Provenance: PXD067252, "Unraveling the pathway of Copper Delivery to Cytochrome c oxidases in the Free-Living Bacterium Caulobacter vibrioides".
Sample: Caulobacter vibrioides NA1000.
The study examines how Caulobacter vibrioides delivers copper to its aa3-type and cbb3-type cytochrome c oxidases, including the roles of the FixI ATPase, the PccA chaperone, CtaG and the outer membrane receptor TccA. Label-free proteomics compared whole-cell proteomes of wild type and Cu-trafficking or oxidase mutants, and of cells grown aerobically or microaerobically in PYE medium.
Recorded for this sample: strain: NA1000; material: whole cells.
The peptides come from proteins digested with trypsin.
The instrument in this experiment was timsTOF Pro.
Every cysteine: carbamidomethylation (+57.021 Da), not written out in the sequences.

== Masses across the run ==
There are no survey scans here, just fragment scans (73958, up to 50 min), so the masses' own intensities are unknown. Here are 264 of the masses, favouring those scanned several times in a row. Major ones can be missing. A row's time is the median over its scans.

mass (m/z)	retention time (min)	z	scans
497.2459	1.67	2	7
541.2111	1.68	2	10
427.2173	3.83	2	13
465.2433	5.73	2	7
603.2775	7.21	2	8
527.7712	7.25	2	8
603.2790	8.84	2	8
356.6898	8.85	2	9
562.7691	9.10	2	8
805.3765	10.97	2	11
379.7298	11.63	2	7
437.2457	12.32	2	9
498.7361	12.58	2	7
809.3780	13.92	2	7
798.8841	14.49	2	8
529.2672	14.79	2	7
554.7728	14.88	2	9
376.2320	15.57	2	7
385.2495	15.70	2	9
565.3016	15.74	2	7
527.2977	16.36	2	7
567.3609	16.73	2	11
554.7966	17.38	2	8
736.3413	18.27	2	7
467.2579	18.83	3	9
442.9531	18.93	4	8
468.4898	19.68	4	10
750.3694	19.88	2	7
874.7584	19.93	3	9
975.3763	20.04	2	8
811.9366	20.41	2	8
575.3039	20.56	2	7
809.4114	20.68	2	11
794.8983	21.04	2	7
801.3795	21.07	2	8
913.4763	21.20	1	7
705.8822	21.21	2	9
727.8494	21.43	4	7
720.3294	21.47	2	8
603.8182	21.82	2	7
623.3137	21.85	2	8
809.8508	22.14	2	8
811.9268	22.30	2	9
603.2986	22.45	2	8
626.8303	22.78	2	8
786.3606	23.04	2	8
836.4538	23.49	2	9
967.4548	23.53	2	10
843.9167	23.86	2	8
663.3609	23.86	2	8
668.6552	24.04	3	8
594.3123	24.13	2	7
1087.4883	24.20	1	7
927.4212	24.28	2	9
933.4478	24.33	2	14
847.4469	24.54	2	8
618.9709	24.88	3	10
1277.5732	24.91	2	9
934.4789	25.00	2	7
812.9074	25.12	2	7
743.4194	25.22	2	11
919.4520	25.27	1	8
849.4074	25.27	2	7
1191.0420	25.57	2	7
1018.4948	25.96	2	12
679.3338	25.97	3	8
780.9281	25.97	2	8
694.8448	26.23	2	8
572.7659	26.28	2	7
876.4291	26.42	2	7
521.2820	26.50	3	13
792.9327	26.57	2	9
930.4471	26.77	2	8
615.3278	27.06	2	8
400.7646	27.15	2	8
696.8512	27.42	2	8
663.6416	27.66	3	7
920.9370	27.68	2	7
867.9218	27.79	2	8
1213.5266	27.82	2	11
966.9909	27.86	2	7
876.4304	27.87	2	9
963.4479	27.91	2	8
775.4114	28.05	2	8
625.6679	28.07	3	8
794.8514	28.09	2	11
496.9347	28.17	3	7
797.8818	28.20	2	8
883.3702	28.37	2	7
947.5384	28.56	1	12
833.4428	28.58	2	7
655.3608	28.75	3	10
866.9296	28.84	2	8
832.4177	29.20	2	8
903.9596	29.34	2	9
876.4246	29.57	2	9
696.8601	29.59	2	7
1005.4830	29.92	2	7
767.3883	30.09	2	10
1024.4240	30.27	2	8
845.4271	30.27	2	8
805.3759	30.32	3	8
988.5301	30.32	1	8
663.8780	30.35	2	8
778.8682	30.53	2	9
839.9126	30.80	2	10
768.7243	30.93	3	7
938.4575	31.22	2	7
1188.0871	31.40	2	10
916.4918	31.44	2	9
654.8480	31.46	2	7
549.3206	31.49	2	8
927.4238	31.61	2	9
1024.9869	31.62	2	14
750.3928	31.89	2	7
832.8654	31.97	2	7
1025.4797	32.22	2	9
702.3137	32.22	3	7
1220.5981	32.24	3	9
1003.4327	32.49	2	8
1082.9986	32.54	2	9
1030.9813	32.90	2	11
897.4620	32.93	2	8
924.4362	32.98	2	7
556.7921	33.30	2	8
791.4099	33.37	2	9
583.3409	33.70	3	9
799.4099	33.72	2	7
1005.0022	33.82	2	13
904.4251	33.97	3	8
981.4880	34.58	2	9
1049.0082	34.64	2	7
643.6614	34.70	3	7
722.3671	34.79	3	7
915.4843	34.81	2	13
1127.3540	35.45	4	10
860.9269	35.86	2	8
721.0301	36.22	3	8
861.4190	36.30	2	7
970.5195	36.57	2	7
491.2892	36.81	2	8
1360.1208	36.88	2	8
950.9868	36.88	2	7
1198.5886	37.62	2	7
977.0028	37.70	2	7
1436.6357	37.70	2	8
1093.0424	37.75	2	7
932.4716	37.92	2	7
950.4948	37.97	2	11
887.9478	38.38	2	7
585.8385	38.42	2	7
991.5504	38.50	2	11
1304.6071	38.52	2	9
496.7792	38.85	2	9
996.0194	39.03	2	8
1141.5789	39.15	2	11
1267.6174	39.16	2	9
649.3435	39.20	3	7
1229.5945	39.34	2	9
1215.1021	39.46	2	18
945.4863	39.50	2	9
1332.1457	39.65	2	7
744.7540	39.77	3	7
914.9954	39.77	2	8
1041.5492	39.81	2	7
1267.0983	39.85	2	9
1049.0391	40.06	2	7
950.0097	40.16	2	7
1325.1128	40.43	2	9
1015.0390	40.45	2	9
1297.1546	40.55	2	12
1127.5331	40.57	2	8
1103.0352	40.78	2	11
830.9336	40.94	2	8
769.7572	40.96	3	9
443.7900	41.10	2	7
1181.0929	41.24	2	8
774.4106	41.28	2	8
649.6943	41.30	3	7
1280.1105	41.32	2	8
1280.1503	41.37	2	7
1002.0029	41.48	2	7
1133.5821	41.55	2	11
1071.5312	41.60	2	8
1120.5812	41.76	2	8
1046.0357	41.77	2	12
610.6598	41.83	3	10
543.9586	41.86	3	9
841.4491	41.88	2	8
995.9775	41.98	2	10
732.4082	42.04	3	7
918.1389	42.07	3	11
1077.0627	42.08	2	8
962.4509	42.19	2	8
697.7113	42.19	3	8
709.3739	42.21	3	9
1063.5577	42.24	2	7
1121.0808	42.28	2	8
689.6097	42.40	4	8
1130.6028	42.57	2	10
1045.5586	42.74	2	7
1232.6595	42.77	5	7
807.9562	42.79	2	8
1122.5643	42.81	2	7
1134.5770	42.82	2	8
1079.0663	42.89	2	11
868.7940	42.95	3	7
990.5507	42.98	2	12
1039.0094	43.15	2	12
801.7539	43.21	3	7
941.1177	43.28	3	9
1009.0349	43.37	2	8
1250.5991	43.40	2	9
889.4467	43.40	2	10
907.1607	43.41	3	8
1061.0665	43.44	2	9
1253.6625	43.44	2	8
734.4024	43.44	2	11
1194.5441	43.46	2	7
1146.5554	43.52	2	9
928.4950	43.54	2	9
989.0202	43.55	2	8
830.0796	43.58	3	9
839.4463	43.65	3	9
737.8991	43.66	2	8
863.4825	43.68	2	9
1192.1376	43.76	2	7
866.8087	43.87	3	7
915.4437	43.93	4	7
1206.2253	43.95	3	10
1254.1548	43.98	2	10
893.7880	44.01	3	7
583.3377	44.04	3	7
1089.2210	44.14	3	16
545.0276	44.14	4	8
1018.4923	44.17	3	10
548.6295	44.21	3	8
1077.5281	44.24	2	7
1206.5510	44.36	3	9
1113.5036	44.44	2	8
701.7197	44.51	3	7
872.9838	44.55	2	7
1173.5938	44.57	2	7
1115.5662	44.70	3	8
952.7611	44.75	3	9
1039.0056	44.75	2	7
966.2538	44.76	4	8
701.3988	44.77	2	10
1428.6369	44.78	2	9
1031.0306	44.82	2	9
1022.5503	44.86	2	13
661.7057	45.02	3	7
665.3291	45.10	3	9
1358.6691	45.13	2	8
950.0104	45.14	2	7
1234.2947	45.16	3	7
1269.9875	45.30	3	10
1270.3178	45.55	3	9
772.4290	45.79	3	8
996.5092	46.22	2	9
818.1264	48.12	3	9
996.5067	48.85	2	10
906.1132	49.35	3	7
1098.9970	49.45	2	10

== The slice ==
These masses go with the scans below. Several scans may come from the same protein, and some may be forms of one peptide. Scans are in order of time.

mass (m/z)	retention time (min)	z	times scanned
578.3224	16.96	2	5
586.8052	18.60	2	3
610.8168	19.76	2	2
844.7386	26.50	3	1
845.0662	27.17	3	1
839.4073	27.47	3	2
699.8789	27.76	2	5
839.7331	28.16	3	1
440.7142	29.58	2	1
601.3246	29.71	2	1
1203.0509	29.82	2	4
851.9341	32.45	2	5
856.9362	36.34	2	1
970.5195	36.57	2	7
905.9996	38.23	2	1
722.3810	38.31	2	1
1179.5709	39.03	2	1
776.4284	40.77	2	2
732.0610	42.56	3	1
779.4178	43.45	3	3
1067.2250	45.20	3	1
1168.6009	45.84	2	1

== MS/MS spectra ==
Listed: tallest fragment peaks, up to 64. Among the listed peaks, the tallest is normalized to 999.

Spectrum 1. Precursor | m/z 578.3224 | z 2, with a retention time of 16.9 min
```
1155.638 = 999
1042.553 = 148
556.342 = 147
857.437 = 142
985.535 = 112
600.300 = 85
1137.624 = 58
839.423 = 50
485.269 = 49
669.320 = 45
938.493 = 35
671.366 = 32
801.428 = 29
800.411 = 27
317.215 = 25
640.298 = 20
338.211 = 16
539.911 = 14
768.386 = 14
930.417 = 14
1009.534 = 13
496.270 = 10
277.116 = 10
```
Putative peptide: LGKGEDPAAVAK, probability 0.99
Fragment matches: 317.215 is y3, 485.269 is b5, 496.270 is b11-H2O^2, 556.342 is y6, 600.300 is b6, 671.366 is y7, 768.386 is b8, 800.411 is y8, 839.423 is b9, 857.437 is y9, 938.493 is b10, 985.535 is y10, 1009.534 is b11, 1042.553 is y11, 1155.638 is prec

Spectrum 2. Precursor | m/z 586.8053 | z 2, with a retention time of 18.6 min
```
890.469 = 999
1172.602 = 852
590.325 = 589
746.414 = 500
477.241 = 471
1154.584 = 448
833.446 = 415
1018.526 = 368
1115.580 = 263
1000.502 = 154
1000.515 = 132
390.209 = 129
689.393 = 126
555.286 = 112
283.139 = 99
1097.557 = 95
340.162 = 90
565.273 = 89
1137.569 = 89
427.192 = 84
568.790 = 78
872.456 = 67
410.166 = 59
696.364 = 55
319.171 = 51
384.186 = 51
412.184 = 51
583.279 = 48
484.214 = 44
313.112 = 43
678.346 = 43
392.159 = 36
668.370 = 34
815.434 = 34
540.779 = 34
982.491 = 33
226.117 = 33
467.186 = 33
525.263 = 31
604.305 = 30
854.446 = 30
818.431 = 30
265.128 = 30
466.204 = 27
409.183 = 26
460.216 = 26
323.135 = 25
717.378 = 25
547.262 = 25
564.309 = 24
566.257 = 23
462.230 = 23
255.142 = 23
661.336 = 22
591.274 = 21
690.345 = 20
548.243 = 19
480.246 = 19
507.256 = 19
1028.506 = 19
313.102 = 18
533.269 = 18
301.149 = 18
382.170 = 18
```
Putative peptide: GPQGSGVISAGSR, probability 0.99
Fragment matches: 226.117 is internal PQ, 255.142 is a3, 265.128 is b3-H2O, 283.139 is b3, 301.149 is internal GSGV, 319.171 is y3, 323.135 is b4-NH3, 340.162 is b4, 390.209 is y4, 409.183 is b5-H2O, 410.166 is b5-NH3, 427.192 is b5, 460.216 is y5-NH3, 466.204 is b6-H2O, 467.186 is b6-NH3, 477.241 is y5, 484.214 is b6, 555.286 is a7, 565.273 is b7-H2O, 566.257 is b7-NH3, 583.279 is b7, 590.325 is y6, 668.370 is a8, 689.393 is y7, 696.364 is b8, 746.414 is y8, 815.434 is y9-H2O, 833.446 is y9, 872.456 is y10-H2O, 890.469 is y10, 1000.515 is y11-H2O, 1018.526 is y11, 1115.580 is y12, 1172.602 is prec

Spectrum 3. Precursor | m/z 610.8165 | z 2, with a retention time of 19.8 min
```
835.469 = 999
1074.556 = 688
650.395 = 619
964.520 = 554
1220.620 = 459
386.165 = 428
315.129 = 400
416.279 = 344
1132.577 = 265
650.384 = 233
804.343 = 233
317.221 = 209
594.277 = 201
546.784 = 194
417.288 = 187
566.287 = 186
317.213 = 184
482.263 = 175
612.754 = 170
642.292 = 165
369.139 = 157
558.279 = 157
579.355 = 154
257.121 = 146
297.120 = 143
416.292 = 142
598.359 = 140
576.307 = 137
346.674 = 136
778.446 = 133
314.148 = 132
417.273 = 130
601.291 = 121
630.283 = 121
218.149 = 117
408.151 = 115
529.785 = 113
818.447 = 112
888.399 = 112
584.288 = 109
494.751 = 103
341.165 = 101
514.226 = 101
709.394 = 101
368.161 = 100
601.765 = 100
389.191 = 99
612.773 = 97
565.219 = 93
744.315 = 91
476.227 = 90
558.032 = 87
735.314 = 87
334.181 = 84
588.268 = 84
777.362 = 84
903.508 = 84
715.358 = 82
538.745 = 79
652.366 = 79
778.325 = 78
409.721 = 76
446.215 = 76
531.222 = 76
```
Putative peptide: AGQQ[Deamidated]GQAYVVAK, probability 0.98
Fragment matches: 218.149 is y2, 257.121 is b3, 315.129 is internal GQQ[Deamidated], 317.221 is y3, 368.161 is b4-H2O, 369.139 is b4-NH3, 386.165 is b4, 409.721 is y8-NH3^2, 416.292 is y4, 546.784 is y10^2, 579.355 is y5, 642.292 is b7, 650.384 is y6, 778.446 is y7, 818.447 is y8-NH3, 835.469 is y8, 964.520 is y9, 1132.577 is y11-NH3

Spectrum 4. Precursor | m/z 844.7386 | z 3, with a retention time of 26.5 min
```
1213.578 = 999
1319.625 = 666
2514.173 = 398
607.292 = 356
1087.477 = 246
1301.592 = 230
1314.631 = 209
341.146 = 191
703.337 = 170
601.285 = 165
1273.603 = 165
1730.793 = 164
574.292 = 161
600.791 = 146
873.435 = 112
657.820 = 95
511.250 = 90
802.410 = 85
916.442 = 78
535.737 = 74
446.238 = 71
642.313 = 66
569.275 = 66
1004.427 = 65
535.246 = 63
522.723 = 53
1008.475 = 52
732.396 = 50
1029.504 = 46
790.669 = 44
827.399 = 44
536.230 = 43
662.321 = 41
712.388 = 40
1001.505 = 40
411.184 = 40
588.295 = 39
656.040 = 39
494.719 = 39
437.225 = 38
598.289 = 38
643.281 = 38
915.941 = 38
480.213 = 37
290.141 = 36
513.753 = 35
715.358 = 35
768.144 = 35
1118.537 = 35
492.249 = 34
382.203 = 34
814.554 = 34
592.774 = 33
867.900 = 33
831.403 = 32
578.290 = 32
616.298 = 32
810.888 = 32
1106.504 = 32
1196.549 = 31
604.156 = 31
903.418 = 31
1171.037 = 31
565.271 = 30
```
Putative peptide: KAM[Oxidation]EQQNGTTLTPDQAVEQGVDR, probability 0.90
Fragment matches: 290.141 is y2, 341.146 is internal PDQ, 437.225 is y8^2, 446.238 is y4, 492.249 is y9-H2O^2, 511.250 is internal PDQAV, 574.292 is y5, 598.289 is y11-H2O^2, 600.791 is b11-H2O^2, 601.285 is b11-NH3^2, 607.292 is y11^2, 657.820 is y12^2, 703.337 is y6, 802.410 is y7, 873.435 is y8, 1001.505 is y9, 1004.427 is b9, 1087.477 is b10-H2O, 1171.037 is b22-NH3^2, 1196.549 is y11-NH3, 1213.578 is y11, 1301.592 is b12-H2O, 1314.631 is y12, 1319.625 is b12, 1730.793 is b16

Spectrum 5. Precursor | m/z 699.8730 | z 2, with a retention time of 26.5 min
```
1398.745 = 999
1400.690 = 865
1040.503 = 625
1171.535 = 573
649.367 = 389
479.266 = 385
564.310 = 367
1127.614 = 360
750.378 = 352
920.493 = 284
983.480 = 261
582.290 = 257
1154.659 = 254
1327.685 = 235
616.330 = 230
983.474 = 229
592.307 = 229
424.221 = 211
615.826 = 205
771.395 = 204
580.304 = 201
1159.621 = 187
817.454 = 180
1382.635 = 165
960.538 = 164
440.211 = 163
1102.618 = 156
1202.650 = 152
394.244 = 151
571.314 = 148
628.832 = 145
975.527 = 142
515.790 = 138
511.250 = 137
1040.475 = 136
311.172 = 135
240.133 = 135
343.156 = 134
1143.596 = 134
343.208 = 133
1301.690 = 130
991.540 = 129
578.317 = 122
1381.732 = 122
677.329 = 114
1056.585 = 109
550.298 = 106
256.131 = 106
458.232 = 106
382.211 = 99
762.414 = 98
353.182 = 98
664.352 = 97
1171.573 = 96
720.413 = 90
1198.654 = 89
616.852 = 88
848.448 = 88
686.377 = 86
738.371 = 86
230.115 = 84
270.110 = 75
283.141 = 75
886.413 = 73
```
Putative peptide: no peptide assigned
Part of the spectrum fits: TQMGPDAEIDAPR (2+, m/z 700.83): 230.115 is b2, 343.208 is y3, 458.232 is y4, 771.395 is y7, 983.480 is y9, 1040.503 is y10, 1171.535 is y11

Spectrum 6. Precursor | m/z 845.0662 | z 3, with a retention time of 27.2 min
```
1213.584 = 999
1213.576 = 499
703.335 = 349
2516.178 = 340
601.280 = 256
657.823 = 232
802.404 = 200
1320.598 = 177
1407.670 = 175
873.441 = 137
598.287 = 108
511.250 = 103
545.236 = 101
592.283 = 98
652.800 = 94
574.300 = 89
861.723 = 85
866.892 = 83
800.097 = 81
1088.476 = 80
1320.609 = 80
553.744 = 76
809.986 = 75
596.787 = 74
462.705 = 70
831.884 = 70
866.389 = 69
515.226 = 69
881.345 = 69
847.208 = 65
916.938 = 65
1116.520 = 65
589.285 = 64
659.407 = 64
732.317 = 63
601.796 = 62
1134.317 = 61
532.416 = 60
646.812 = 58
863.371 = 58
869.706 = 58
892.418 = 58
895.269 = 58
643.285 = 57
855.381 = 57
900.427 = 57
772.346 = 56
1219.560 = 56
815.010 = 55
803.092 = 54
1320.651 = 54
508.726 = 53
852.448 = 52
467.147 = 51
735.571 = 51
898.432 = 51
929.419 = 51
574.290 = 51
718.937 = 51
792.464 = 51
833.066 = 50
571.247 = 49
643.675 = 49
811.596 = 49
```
Relative to scan 4, the neutral mass is about 0.98 Da heavier. The peaks in common include scan 4's y5, y6, y7, y8, y11 and y12^2. Shifted by that mass: scan 4's b12 to 1320.609.
Putative peptide: KAM[Oxidation]EQQN[Deamidated]GTTLTPDQAVEQGVDR, probability 0.70 / KAM[Oxidation]EQQ[Deamidated]NGTTLTPDQAVEQGVDR, probability 0.10 / KAM[Oxidation]EQ[Deamidated]QNGTTLTPDQAVEQGVDR, probability 0.10
Fragment matches for the first candidate: 511.250 is internal PDQAV, 545.236 is b10-NH3^2, 553.744 is b10^2, 574.290 is y5, 598.287 is y11-H2O^2, 601.280 is b11-H2O^2, 657.823 is y12^2, 703.335 is y6, 802.404 is y7, 866.389 is b16^2, 866.892 is b16^2 iso1, 873.441 is y8, 892.418 is y17-H2O^2, 1088.476 is b10-H2O, 1116.520 is y10, 1213.584 is y11, 1219.560 is b11, 1320.609 is b12

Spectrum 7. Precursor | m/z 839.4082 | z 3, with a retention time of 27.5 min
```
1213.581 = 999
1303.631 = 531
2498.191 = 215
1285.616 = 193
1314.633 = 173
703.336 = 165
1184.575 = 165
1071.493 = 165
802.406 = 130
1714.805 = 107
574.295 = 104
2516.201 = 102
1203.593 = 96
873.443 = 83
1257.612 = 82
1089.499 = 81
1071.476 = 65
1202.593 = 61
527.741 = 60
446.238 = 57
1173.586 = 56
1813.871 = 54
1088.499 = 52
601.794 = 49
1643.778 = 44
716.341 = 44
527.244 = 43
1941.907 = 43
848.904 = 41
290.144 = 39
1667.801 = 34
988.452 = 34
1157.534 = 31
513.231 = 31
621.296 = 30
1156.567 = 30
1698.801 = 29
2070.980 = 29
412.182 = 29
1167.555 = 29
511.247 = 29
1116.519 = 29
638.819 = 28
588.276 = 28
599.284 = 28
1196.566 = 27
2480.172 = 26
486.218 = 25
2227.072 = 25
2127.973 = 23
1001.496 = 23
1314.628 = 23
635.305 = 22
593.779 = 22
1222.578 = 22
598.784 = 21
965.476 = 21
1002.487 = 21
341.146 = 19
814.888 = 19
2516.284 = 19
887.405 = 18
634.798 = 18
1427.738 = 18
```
Against scan 4, this peptide measures about 15.99 Da lighter. Shared peaks include that scan's y4, y5, y6, y7, y8, y9, y11 and y12. Moved by the same mass: scan 4's b9 to 988.452, b12 to 1303.631, b16 to 1714.805.
Putative peptide: KAMEQQNGTTLTPDQAVEQGVDR, probability 0.99
Fragment matches: 290.144 is y2, 341.146 is internal PDQ, 412.182 is internal PDQA, 446.238 is y4, 486.218 is b9-NH3^2, 511.247 is internal PDQAV, 574.295 is y5, 588.276 is b5, 598.784 is y11-NH3^2, 599.284 is y11-NH3^2 iso1, 601.794 is b11^2, 703.336 is y6, 716.341 is b6, 802.406 is y7, 848.904 is b16-H2O^2, 873.443 is y8, 887.405 is b8, 988.452 is b9, 1001.496 is y9, 1071.493 is b10-H2O, 1089.499 is b10, 1116.519 is y10, 1184.575 is b11-H2O, 1196.566 is y11-NH3, 1202.593 is b11, 1213.581 is y11, 1285.616 is b12-H2O, 1303.631 is b12, 1314.628 is y12, 1643.778 is b15, 1714.805 is b16, 1813.871 is b17, 2070.980 is b19, 2227.072 is b21, 2516.201 is prec

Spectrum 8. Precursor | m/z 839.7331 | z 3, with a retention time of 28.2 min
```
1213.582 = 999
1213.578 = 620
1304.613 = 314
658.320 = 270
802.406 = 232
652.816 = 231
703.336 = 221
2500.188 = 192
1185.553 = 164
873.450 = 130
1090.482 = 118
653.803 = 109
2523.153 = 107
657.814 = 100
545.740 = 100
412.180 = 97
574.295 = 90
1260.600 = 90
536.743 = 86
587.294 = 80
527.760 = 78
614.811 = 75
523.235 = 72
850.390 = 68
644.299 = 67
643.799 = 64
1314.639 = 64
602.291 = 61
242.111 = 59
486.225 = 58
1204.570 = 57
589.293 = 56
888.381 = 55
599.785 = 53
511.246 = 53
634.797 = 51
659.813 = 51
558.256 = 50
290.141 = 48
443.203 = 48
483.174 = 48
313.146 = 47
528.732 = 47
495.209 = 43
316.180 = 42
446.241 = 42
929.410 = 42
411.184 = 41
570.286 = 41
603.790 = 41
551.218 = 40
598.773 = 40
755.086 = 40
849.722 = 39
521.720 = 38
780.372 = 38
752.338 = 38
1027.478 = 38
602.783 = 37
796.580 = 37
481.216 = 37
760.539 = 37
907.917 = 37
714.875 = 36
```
Relative to scan 7, this peptide measures about 0.97 Da heavier. The peaks in common include scan 7's y2, y4, y5, y6, y7, y8, y11 and y12. Shifted by that mass, divided by the ion's charge: that scan's b8 to 888.381, b10 to 1090.482, b11^2 to 602.291, b12 to 1304.613.
Putative peptide: KAMEQQN[Deamidated]GTTLTPDQAVEQGVDR, probability 0.70 / KAMEQQ[Deamidated]NGTTLTPDQAVEQGVDR, probability 0.10 / KAMEQ[Deamidated]QNGTTLTPDQAVEQGVDR, probability 0.10
Fragment matches for the first candidate: 290.141 is y2, 412.180 is internal PDQA, 443.203 is b4-NH3, 446.241 is y4, 486.225 is b9-H2O^2, 536.743 is b10-H2O^2, 545.740 is b10^2, 574.295 is y5, 598.773 is y11-NH3^2, 602.291 is b11^2, 643.799 is b12-H2O^2, 644.299 is b12-NH3^2, 652.816 is b12^2, 657.814 is y12^2, 703.336 is y6, 802.406 is y7, 873.450 is y8, 888.381 is b8, 907.917 is b17^2, 1027.478 is b19-H2O^2, 1090.482 is b10, 1185.553 is b11-H2O, 1213.582 is y11, 1304.613 is b12, 1314.639 is y12

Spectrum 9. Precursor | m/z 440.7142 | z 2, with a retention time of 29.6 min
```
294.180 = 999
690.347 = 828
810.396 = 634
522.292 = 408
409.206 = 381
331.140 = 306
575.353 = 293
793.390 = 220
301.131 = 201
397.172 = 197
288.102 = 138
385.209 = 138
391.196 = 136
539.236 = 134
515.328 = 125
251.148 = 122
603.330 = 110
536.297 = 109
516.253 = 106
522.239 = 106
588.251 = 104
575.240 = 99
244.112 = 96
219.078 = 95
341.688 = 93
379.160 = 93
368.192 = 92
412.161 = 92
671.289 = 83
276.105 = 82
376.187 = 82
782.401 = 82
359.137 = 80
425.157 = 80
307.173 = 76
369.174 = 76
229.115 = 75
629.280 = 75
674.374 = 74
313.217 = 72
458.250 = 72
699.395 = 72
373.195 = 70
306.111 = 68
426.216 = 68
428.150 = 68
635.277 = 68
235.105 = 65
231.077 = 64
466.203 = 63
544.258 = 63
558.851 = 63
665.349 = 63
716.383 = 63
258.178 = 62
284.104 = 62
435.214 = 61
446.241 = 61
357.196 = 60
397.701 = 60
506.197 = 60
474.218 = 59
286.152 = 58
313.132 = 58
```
Putative peptide: SMS[Dehydrated]AIDFK, probability 0.65 / SMSAID[Dehydrated]FK, probability 0.10
Fragment matches for the first candidate: 219.078 is b2, 288.102 is b3, 294.180 is y2, 331.140 is a4, 359.137 is b4, 369.174 is internal S[Dehydrated]AID, 376.187 is internal IDF, 391.196 is y3-H2O, 409.206 is y3, 522.292 is y4, 793.390 is y7

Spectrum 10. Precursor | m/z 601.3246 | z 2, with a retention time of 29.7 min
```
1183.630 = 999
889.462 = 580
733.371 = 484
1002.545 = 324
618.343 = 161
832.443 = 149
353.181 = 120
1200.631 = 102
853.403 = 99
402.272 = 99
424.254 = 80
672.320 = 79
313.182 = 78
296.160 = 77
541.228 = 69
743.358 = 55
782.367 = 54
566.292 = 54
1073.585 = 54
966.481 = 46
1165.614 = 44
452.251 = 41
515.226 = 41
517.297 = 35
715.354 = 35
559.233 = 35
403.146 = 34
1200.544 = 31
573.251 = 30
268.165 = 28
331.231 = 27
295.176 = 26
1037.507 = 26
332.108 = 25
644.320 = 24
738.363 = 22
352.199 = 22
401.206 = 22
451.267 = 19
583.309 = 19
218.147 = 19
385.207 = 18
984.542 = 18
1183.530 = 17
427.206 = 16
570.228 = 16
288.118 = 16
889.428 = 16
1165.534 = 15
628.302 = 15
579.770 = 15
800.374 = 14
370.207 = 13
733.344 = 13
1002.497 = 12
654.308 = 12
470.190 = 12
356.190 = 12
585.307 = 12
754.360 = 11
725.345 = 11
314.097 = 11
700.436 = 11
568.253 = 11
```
Putative peptide: QAIGVDTDALAK, probability 0.99
Fragment matches: 218.147 is y2, 288.118 is internal TDA, 295.176 is b3-H2O, 296.160 is b3-NH3, 313.182 is b3, 314.097 is internal DTD-H2O, 331.231 is y3, 332.108 is internal DTD, 352.199 is b4-H2O, 353.181 is b4-NH3, 370.207 is b4, 385.207 is internal IGVD, 402.272 is y4, 403.146 is internal DTDA, 451.267 is b5-H2O, 452.251 is b5-NH3, 517.297 is y5, 566.292 is b6-H2O, 618.343 is y6, 715.354 is y7-H2O, 733.371 is y7, 782.367 is b8-H2O, 800.374 is b8, 832.443 is y8, 853.403 is b9-H2O, 889.462 is y9, 966.481 is b10-H2O, 984.542 is y10-H2O, 1002.545 is y10, 1037.507 is b11-H2O, 1073.585 is y11

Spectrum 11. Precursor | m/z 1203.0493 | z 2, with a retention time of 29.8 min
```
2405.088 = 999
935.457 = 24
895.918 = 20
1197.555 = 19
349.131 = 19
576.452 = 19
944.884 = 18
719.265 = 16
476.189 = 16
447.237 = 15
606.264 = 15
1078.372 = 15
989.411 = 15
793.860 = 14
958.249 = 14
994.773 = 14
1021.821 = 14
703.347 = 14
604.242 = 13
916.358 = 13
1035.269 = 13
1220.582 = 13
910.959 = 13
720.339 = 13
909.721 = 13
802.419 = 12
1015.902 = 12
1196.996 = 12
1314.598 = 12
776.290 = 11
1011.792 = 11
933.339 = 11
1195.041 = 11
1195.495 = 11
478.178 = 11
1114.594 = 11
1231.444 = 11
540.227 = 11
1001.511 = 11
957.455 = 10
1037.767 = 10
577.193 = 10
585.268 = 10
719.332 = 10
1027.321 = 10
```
Against scan 4, the neutral mass is about 127.11 Da lighter. The peaks in common include that scan's y6, y7 and y9.
Putative peptide: AM[Oxidation]EQQN[Deamidated]GTTLTPDQAVEQGVDR, probability 0.85
Fragment matches: 476.189 is b4, 604.242 is b5, 703.347 is y6, 719.265 is b6, 776.290 is b7, 802.419 is y7, 1001.511 is y9

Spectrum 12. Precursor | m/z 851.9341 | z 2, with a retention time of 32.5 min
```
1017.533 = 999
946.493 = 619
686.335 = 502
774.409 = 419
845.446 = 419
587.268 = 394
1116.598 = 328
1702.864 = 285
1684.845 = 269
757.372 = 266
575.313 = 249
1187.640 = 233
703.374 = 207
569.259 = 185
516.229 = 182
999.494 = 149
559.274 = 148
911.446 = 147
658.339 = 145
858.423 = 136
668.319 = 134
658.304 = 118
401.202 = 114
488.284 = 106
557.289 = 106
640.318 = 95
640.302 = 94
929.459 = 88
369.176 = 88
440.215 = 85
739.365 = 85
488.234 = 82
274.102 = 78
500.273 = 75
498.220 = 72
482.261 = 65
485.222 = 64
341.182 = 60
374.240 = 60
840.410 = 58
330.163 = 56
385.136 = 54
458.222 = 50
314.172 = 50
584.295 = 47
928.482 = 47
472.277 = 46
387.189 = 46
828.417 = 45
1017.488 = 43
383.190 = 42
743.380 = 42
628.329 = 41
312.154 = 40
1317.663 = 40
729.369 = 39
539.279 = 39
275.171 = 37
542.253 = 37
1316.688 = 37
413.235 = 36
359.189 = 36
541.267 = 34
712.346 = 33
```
Putative peptide: GESLEAVATAAQSNVQK, probability 0.99
Fragment matches: 274.102 is b3, 275.171 is y2, 312.154 is internal ESL-H2O, 314.172 is internal LEA, 330.163 is internal ESL, 359.189 is a4, 369.176 is b4-H2O, 374.240 is y3, 387.189 is b4, 401.202 is internal SLEA, 488.234 is a5, 488.284 is y4, 498.220 is b5-H2O, 516.229 is b5, 559.274 is a6, 569.259 is b6-H2O, 575.313 is y5, 587.268 is b6, 658.339 is a7, 668.319 is b7-H2O, 686.335 is b7, 703.374 is y6, 739.365 is b8-H2O, 757.372 is b8, 774.409 is y7, 828.417 is y8-NH3, 840.410 is b9-H2O, 845.446 is y8, 858.423 is b9, 911.446 is b10-H2O, 928.482 is y9-H2O, 929.459 is b10, 946.493 is y9, 1017.533 is y10, 1116.598 is y11, 1187.640 is y12, 1316.688 is y13, 1702.864 is prec

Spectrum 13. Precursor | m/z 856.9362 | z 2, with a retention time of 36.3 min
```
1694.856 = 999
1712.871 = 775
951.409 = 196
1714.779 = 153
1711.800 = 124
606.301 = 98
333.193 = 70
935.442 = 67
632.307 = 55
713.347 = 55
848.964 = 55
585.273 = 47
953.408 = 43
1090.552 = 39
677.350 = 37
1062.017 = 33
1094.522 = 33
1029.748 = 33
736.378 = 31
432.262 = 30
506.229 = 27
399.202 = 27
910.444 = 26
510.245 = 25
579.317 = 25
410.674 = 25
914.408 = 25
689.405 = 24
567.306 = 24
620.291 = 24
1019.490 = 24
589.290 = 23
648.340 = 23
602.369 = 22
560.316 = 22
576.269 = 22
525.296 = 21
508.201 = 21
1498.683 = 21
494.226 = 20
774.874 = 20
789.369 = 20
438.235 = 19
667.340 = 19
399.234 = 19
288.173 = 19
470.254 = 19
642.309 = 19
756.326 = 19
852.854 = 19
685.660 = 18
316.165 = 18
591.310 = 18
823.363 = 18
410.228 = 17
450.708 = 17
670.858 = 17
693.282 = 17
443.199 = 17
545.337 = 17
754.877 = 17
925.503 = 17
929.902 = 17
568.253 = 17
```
Putative peptide: QPFHIAGSDASGIVWK, probability 0.90
Fragment matches: 316.165 is y2-NH3, 333.193 is y2, 432.262 is y3, 438.235 is y8^2, 510.245 is b4, 545.337 is y4, 576.269 is b12-NH3^2, 602.369 is y5, 606.301 is b5-NH3, 632.307 is b13-H2O^2, 670.858 is y13^2, 677.350 is b6-NH3, 689.405 is y6, 774.874 is b15-H2O^2, 935.442 is b9-H2O, 1090.552 is y11, 1712.871 is prec

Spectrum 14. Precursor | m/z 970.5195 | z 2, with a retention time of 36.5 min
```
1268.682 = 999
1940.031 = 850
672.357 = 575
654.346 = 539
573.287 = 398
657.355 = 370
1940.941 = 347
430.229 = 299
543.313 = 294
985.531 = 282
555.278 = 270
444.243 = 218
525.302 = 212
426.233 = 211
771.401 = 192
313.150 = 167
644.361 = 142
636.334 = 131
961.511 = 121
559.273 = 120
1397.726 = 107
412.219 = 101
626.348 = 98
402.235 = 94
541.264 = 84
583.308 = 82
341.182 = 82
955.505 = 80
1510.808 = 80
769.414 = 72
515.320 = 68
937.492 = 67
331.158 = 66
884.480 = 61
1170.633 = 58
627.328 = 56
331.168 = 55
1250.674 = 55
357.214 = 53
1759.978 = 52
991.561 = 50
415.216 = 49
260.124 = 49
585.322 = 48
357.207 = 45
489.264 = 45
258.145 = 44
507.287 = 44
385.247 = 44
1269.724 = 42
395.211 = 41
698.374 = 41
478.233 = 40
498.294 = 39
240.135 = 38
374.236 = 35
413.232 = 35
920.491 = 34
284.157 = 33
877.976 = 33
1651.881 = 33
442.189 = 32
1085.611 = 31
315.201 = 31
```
Putative peptide: VSATALEPSVTINPADVQK, probability 0.99
Fragment matches: 240.135 is b3-H2O, 258.145 is b3, 260.124 is internal SAT, 341.182 is b4-H2O, 357.214 is y3-NH3, 374.236 is y3, 402.235 is a5, 412.219 is b5-H2O, 415.216 is internal TALE, 426.233 is internal TINP, 430.229 is b5, 489.264 is y4, 498.294 is internal PSVTI, 515.320 is a6, 525.302 is b6-H2O, 543.313 is b6, 644.361 is a7, 654.346 is b7-H2O, 657.355 is y6, 672.357 is b7, 769.414 is b8, 771.401 is y7, 884.480 is y8, 937.492 is b10-H2O, 955.505 is b10, 961.511 is prec-H2O^2, 985.531 is y9, 1250.674 is y12-H2O, 1268.682 is y12, 1397.726 is y13, 1510.808 is y14, 1940.031 is prec

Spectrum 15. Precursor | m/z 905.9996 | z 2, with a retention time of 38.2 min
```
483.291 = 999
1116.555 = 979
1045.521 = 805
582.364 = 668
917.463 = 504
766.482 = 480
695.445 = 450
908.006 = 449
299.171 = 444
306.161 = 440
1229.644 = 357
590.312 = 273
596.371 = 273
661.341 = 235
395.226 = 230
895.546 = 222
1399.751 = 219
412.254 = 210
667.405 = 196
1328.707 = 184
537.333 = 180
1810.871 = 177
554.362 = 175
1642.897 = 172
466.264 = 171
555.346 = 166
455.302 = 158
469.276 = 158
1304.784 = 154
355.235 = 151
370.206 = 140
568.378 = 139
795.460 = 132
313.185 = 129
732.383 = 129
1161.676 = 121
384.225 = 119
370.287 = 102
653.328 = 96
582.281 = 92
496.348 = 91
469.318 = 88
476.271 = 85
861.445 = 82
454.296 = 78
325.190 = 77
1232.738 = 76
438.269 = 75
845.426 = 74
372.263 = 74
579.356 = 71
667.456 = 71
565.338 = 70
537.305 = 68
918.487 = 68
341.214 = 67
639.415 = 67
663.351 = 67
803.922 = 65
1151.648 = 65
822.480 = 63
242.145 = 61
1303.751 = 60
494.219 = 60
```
Putative peptide: VAQIAVLAQGQAANGLMR, probability 0.99
Fragment matches: 299.171 is b3, 306.161 is y2, 313.185 is internal AQI, 355.235 is internal AVLA, 370.206 is internal LAQG, 384.225 is internal AQIA, 395.226 is b4-NH3, 412.254 is b4, 466.264 is b5-NH3, 476.271 is y4, 483.291 is b5, 565.338 is b6-NH3, 582.364 is b6, 590.312 is y5, 661.341 is y6, 695.445 is b7, 732.383 is y7, 766.482 is b8, 917.463 is y9, 1045.521 is y10, 1116.555 is y11, 1229.644 is y12, 1328.707 is y13, 1399.751 is y14

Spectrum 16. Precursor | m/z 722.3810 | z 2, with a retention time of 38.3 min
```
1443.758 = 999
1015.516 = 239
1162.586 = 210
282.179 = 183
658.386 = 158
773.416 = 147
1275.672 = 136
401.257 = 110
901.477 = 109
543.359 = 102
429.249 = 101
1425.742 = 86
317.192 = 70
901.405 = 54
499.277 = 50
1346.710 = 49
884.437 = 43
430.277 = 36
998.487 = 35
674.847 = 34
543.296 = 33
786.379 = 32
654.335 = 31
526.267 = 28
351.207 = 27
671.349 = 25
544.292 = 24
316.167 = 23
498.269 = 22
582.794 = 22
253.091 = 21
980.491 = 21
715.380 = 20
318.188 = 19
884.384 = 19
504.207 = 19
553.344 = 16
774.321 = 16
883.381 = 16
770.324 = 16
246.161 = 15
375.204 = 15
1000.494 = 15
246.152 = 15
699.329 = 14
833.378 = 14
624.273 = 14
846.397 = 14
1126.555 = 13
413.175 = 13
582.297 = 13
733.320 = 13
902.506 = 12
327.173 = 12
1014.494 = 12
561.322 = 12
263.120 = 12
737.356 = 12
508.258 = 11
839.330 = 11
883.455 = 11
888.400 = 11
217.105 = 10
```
Putative peptide: PALFNQDDLIAAR, probability 0.99
Fragment matches: 246.161 is y2, 282.179 is b3, 317.192 is y3, 375.204 is internal LFN, 401.257 is a4, 429.249 is b4, 430.277 is y4, 508.258 is y9^2, 526.267 is b5-NH3, 543.296 is b5, 543.359 is y5, 654.335 is b6-NH3, 658.386 is y6, 671.349 is b6, 773.416 is y7, 786.379 is b7, 883.381 is b8-H2O, 883.455 is y8-H2O, 884.384 is b8-NH3, 884.437 is y8-NH3, 901.405 is b8, 901.477 is y8, 998.487 is y9-NH3, 1014.494 is b9, 1015.516 is y9, 1162.586 is y10, 1275.672 is y11, 1346.710 is y12, 1443.758 is prec

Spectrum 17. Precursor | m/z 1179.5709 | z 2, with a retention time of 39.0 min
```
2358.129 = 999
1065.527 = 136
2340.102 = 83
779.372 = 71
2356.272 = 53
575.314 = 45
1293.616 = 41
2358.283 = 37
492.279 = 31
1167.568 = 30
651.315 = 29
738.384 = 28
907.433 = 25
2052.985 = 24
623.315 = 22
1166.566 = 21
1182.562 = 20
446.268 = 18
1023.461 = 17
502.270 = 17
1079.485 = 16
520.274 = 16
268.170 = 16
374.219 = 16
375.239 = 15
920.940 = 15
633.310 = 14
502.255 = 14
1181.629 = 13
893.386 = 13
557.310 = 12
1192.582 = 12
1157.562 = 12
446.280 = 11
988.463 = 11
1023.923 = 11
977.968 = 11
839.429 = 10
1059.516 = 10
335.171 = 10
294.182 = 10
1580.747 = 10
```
Putative peptide: AYATLMQQN[Deamidated]GLTPETYEASLR, probability 0.95
Fragment matches: 375.239 is y3, 446.268 is y4, 492.279 is a5, 502.270 is b5-H2O, 520.274 is b5, 557.310 is y5-H2O, 575.314 is y5, 633.310 is b6-H2O, 651.315 is b6, 738.384 is y6, 779.372 is b7, 839.429 is y7, 907.433 is b8, 1065.527 is y9, 1079.485 is b10, 1166.566 is y10, 1167.568 is y10 iso1, 1192.582 is b11, 1293.616 is b12, 2052.985 is y18, 2358.129 is prec

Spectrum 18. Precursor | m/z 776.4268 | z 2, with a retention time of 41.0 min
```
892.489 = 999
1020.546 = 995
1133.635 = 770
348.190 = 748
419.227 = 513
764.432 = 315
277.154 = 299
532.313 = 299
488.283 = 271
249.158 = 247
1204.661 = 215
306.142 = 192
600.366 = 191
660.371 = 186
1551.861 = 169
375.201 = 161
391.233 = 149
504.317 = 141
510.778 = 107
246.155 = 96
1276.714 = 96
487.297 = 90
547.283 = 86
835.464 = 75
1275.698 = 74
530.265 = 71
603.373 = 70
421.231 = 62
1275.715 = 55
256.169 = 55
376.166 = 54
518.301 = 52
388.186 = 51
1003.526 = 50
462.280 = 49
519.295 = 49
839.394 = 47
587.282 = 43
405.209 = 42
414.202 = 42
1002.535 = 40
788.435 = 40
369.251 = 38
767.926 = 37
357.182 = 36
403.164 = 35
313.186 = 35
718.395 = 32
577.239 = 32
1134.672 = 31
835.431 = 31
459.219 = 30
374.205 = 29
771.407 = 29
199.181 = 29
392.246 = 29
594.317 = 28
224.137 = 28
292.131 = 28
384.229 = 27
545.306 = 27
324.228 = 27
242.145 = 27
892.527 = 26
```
Putative peptide: IYAALQGAYLLEAR, probability 0.99
Fragment matches: 246.155 is y2, 249.158 is a2, 277.154 is b2, 292.131 is internal GAY, 306.142 is internal YAA, 313.186 is internal ALQ, 348.190 is b3, 357.182 is y3-H2O, 375.201 is y3, 391.233 is a4, 419.227 is b4, 488.283 is y4, 504.317 is a5, 510.778 is y9^2, 532.313 is b5, 594.317 is y11-NH3^2, 660.371 is b6, 764.432 is y6, 767.926 is prec-NH3^2, 771.407 is b8-NH3, 788.435 is b8, 835.464 is y7, 892.489 is y8, 1002.535 is y9-H2O, 1003.526 is y9-NH3, 1020.546 is y9, 1133.635 is y10, 1204.661 is y11, 1275.698 is y12, 1551.861 is prec

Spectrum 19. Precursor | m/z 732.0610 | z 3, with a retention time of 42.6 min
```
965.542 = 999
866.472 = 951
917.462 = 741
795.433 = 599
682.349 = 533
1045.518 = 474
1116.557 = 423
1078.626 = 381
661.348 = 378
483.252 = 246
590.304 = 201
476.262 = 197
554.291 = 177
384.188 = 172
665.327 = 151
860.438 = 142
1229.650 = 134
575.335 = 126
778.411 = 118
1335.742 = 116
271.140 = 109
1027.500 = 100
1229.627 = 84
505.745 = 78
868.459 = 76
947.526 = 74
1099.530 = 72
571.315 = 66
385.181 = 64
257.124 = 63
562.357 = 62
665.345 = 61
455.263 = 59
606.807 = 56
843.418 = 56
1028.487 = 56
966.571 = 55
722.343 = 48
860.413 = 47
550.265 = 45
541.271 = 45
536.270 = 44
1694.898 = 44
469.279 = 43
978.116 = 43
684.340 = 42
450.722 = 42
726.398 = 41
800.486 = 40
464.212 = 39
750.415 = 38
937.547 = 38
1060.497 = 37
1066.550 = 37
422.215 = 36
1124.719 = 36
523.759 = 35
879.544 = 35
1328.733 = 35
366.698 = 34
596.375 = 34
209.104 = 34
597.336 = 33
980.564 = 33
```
Compared with scan 15, this peptide measures about 383.18 Da heavier. Shared peaks include that scan's y4, y5, y6, y9, y10, y11, y12 and y13. Shifted by that mass: scan 15's b3 to 682.349 (b7 here), b4 to 795.433 (b8 here), b5 to 866.472 (b9 here), b6 to 965.542 (b10 here), b7 to 1078.626 (b11 here).
Putative peptide: PTANVAQIAVLAQGQAANGLMR, probability 0.99
Fragment matches: 257.124 is internal AQG, 271.140 is internal QAA, 366.698 is y7^2, 384.188 is b4, 385.181 is internal AQGQ, 422.215 is y8-NH3^2, 450.722 is y9-NH3^2, 455.263 is a5, 476.262 is y4, 483.252 is b5, 550.265 is y11-NH3^2, 554.291 is b6, 590.304 is y5, 606.807 is y12-NH3^2, 661.348 is y6, 665.327 is b7-NH3, 682.349 is b7, 726.398 is prec-NH3^3, 778.411 is b8-NH3, 795.433 is b8, 843.418 is y8-NH3, 860.438 is y8, 866.472 is b9, 917.462 is y9, 937.547 is a10, 947.526 is b10-H2O, 965.542 is b10, 1028.487 is y10-NH3, 1045.518 is y10, 1078.626 is b11, 1099.530 is y11-NH3, 1116.557 is y11, 1229.650 is y12, 1328.733 is y13, 1694.898 is y17-NH3

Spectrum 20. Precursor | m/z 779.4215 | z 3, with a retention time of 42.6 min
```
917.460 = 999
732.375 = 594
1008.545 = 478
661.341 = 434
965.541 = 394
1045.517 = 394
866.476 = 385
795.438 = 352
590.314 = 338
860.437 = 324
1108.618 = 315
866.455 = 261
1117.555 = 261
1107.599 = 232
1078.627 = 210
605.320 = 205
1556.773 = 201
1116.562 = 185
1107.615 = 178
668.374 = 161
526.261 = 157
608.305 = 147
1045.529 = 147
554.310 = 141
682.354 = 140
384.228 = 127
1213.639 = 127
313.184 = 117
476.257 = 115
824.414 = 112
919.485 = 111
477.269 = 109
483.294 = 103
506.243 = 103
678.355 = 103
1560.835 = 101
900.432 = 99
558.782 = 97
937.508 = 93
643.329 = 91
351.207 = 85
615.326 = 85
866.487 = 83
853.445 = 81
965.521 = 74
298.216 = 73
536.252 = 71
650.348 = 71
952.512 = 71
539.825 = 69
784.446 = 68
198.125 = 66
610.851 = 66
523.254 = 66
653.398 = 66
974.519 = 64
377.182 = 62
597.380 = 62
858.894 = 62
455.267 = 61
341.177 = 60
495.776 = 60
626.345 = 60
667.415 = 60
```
Relative to scan 19, this peptide measures about 142.08 Da heavier. Recurring here: scan 19's y4, y5, y6, y8, y9, y10 and y11. Shifted by that mass: that scan's b4 to 526.261 (b6 here), b7 to 824.414 (b9 here), b8 to 937.508 (b10 here), b9 to 1008.545 (b11 here), b10 to 1107.615 (b12 here).
Putative peptide: AAPTANVAQIAVLAQGQAANGLMR, probability 0.99
Fragment matches: 313.184 is a4, 341.177 is b4, 476.257 is y4, 523.254 is y10^2, 526.261 is b6, 558.782 is y11^2, 590.314 is y5, 608.305 is b7-NH3, 615.326 is y12^2, 661.341 is y6, 678.355 is b8-H2O, 732.375 is y7, 824.414 is b9, 860.437 is y8, 900.432 is y9-NH3, 917.460 is y9, 919.485 is b10-H2O, 937.508 is b10, 1008.545 is b11, 1045.517 is y10, 1107.615 is b12, 1116.562 is y11

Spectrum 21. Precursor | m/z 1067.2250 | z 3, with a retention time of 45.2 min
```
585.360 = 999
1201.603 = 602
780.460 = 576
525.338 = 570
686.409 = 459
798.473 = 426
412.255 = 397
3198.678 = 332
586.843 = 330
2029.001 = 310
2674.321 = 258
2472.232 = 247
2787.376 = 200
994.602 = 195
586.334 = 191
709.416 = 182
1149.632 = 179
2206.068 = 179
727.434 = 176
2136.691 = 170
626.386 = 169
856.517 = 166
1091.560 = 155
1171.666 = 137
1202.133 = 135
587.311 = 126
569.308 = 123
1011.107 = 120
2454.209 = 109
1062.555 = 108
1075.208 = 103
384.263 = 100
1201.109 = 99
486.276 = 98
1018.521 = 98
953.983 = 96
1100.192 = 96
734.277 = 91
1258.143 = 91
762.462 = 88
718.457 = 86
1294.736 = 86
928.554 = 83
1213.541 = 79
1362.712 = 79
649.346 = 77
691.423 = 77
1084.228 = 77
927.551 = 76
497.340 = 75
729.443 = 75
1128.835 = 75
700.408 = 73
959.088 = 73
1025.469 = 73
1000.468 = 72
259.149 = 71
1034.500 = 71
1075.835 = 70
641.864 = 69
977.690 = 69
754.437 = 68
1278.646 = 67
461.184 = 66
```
Putative peptide: AGALVITTAPVTAQGTDQ[Deamidated]M[Oxidation]GQPFAGLTPDIIK, probability 0.35 / AGALVITTAPVTAQGTDQM[Oxidation]GQ[Deamidated]PFAGLTPDIIK, probability 0.30 / AGALVITTAPVTAQGTDQM[Oxidation]GQPFAGLTPDIIK isolated at M+1, probability 0.15
Fragment matches for the first candidate: 384.263 is a5, 412.255 is b5, 525.338 is b6, 585.360 is y5, 586.334 is y11^2, 626.386 is b7, 641.864 is y12-NH3^2, 686.409 is y6, 709.416 is b8-H2O, 727.434 is b8, 780.460 is b9-H2O, 798.473 is b9, 856.517 is y8, 927.551 is y9, 928.554 is y9 iso1, 994.602 is b11, 1171.666 is y11, 1201.603 is y23^2, 1278.646 is y25-H2O^2, 1294.736 is b14, 2029.001 is b21, 2206.068 is y21

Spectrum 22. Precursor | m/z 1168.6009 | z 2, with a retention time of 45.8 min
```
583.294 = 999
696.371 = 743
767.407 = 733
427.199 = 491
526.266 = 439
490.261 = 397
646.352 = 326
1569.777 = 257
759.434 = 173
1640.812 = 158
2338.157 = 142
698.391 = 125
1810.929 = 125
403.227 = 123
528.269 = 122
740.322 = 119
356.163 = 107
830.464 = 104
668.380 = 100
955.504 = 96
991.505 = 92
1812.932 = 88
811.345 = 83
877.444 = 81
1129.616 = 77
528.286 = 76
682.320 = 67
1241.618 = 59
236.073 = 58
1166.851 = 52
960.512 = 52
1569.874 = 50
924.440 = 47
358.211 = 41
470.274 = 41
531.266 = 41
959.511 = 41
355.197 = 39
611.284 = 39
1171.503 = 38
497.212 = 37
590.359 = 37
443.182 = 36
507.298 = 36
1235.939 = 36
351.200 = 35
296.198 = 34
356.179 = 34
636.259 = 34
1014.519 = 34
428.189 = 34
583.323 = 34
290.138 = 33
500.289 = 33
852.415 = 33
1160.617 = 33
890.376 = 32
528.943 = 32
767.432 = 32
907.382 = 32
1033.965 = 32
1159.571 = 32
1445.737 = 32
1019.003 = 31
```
Putative peptide: no reliable match

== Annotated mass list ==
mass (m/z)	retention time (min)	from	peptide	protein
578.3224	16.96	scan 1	LGKGEDPAAVAK	Parvulin-like PPIase (A0A0H3C975)
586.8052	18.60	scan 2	GPQGSGVISAGSR	Parvulin-like PPIase (A0A0H3C975)
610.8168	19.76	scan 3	AGQQ[Deamidated]GQAYVVAK	Parvulin-like PPIase (A0A0H3C975)
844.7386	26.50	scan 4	KAM[Oxidation]EQQNGTTLTPDQAVEQGVDR	Parvulin-like PPIase (A0A0H3C975)
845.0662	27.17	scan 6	KAM[Oxidation]EQQN[Deamidated]GTTLTPDQAVEQGVDR (site uncertain)	Parvulin-like PPIase (A0A0H3C975)
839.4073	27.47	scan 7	KAMEQQNGTTLTPDQAVEQGVDR	Parvulin-like PPIase (A0A0H3C975)
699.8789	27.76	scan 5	not assigned	-
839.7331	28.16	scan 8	KAMEQQN[Deamidated]GTTLTPDQAVEQGVDR (site uncertain)	Parvulin-like PPIase (A0A0H3C975)
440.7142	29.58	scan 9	SMS[Dehydrated]AIDFK (uncertain)	Parvulin-like PPIase (A0A0H3C975), if the peptide is right
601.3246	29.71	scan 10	QAIGVDTDALAK	Parvulin-like PPIase (A0A0H3C975)
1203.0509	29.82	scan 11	AM[Oxidation]EQQN[Deamidated]GTTLTPDQAVEQGVDR	Parvulin-like PPIase (A0A0H3C975)
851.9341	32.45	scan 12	GESLEAVATAAQSNVQK	Parvulin-like PPIase (A0A0H3C975)
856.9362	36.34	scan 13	QPFHIAGSDASGIVWK	Alcohol dehydrogenase (A0A0H3CCH1)
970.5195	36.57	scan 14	VSATALEPSVTINPADVQK	Parvulin-like PPIase (A0A0H3C975)
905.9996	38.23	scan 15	VAQIAVLAQGQAANGLMR	Parvulin-like PPIase (A0A0H3C975)
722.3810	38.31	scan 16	PALFNQDDLIAAR	Undecaprenyl-phosphate beta-N-acetyl-D-fucosaminephosphotransferase (A0A0H3C8D9)
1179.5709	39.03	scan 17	AYATLMQQN[Deamidated]GLTPETYEASLR	Parvulin-like PPIase (A0A0H3C975)
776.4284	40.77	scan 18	IYAALQGAYLLEAR	Parvulin-like PPIase (A0A0H3C975)
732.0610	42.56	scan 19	PTANVAQIAVLAQGQAANGLMR	Parvulin-like PPIase (A0A0H3C975)
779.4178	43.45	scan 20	AAPTANVAQIAVLAQGQAANGLMR	Parvulin-like PPIase (A0A0H3C975)
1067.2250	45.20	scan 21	AGALVITTAPVTAQGTDQ[Deamidated]M[Oxidation]GQPFAGLTPDIIK (modification uncertain)	Parvulin-like PPIase (A0A0H3C975)
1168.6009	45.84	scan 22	not assigned	-

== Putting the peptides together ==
- Scans 1, 2, 3, 4, 6, 7, 8, 10, 11, 12, 14, 15, 17, 18, 19, 20 and 21: 14 peptides of Parvulin-like PPIase (CCNA_01971, A0A0H3C975). These scans cover residues 36-48, 64-86, 143-163, 184-197, 244-262, 297-308, 412-443, 514-530, 567-578, 584-607 and 632-643 of its 654 residues. Scan 9 may belong here too.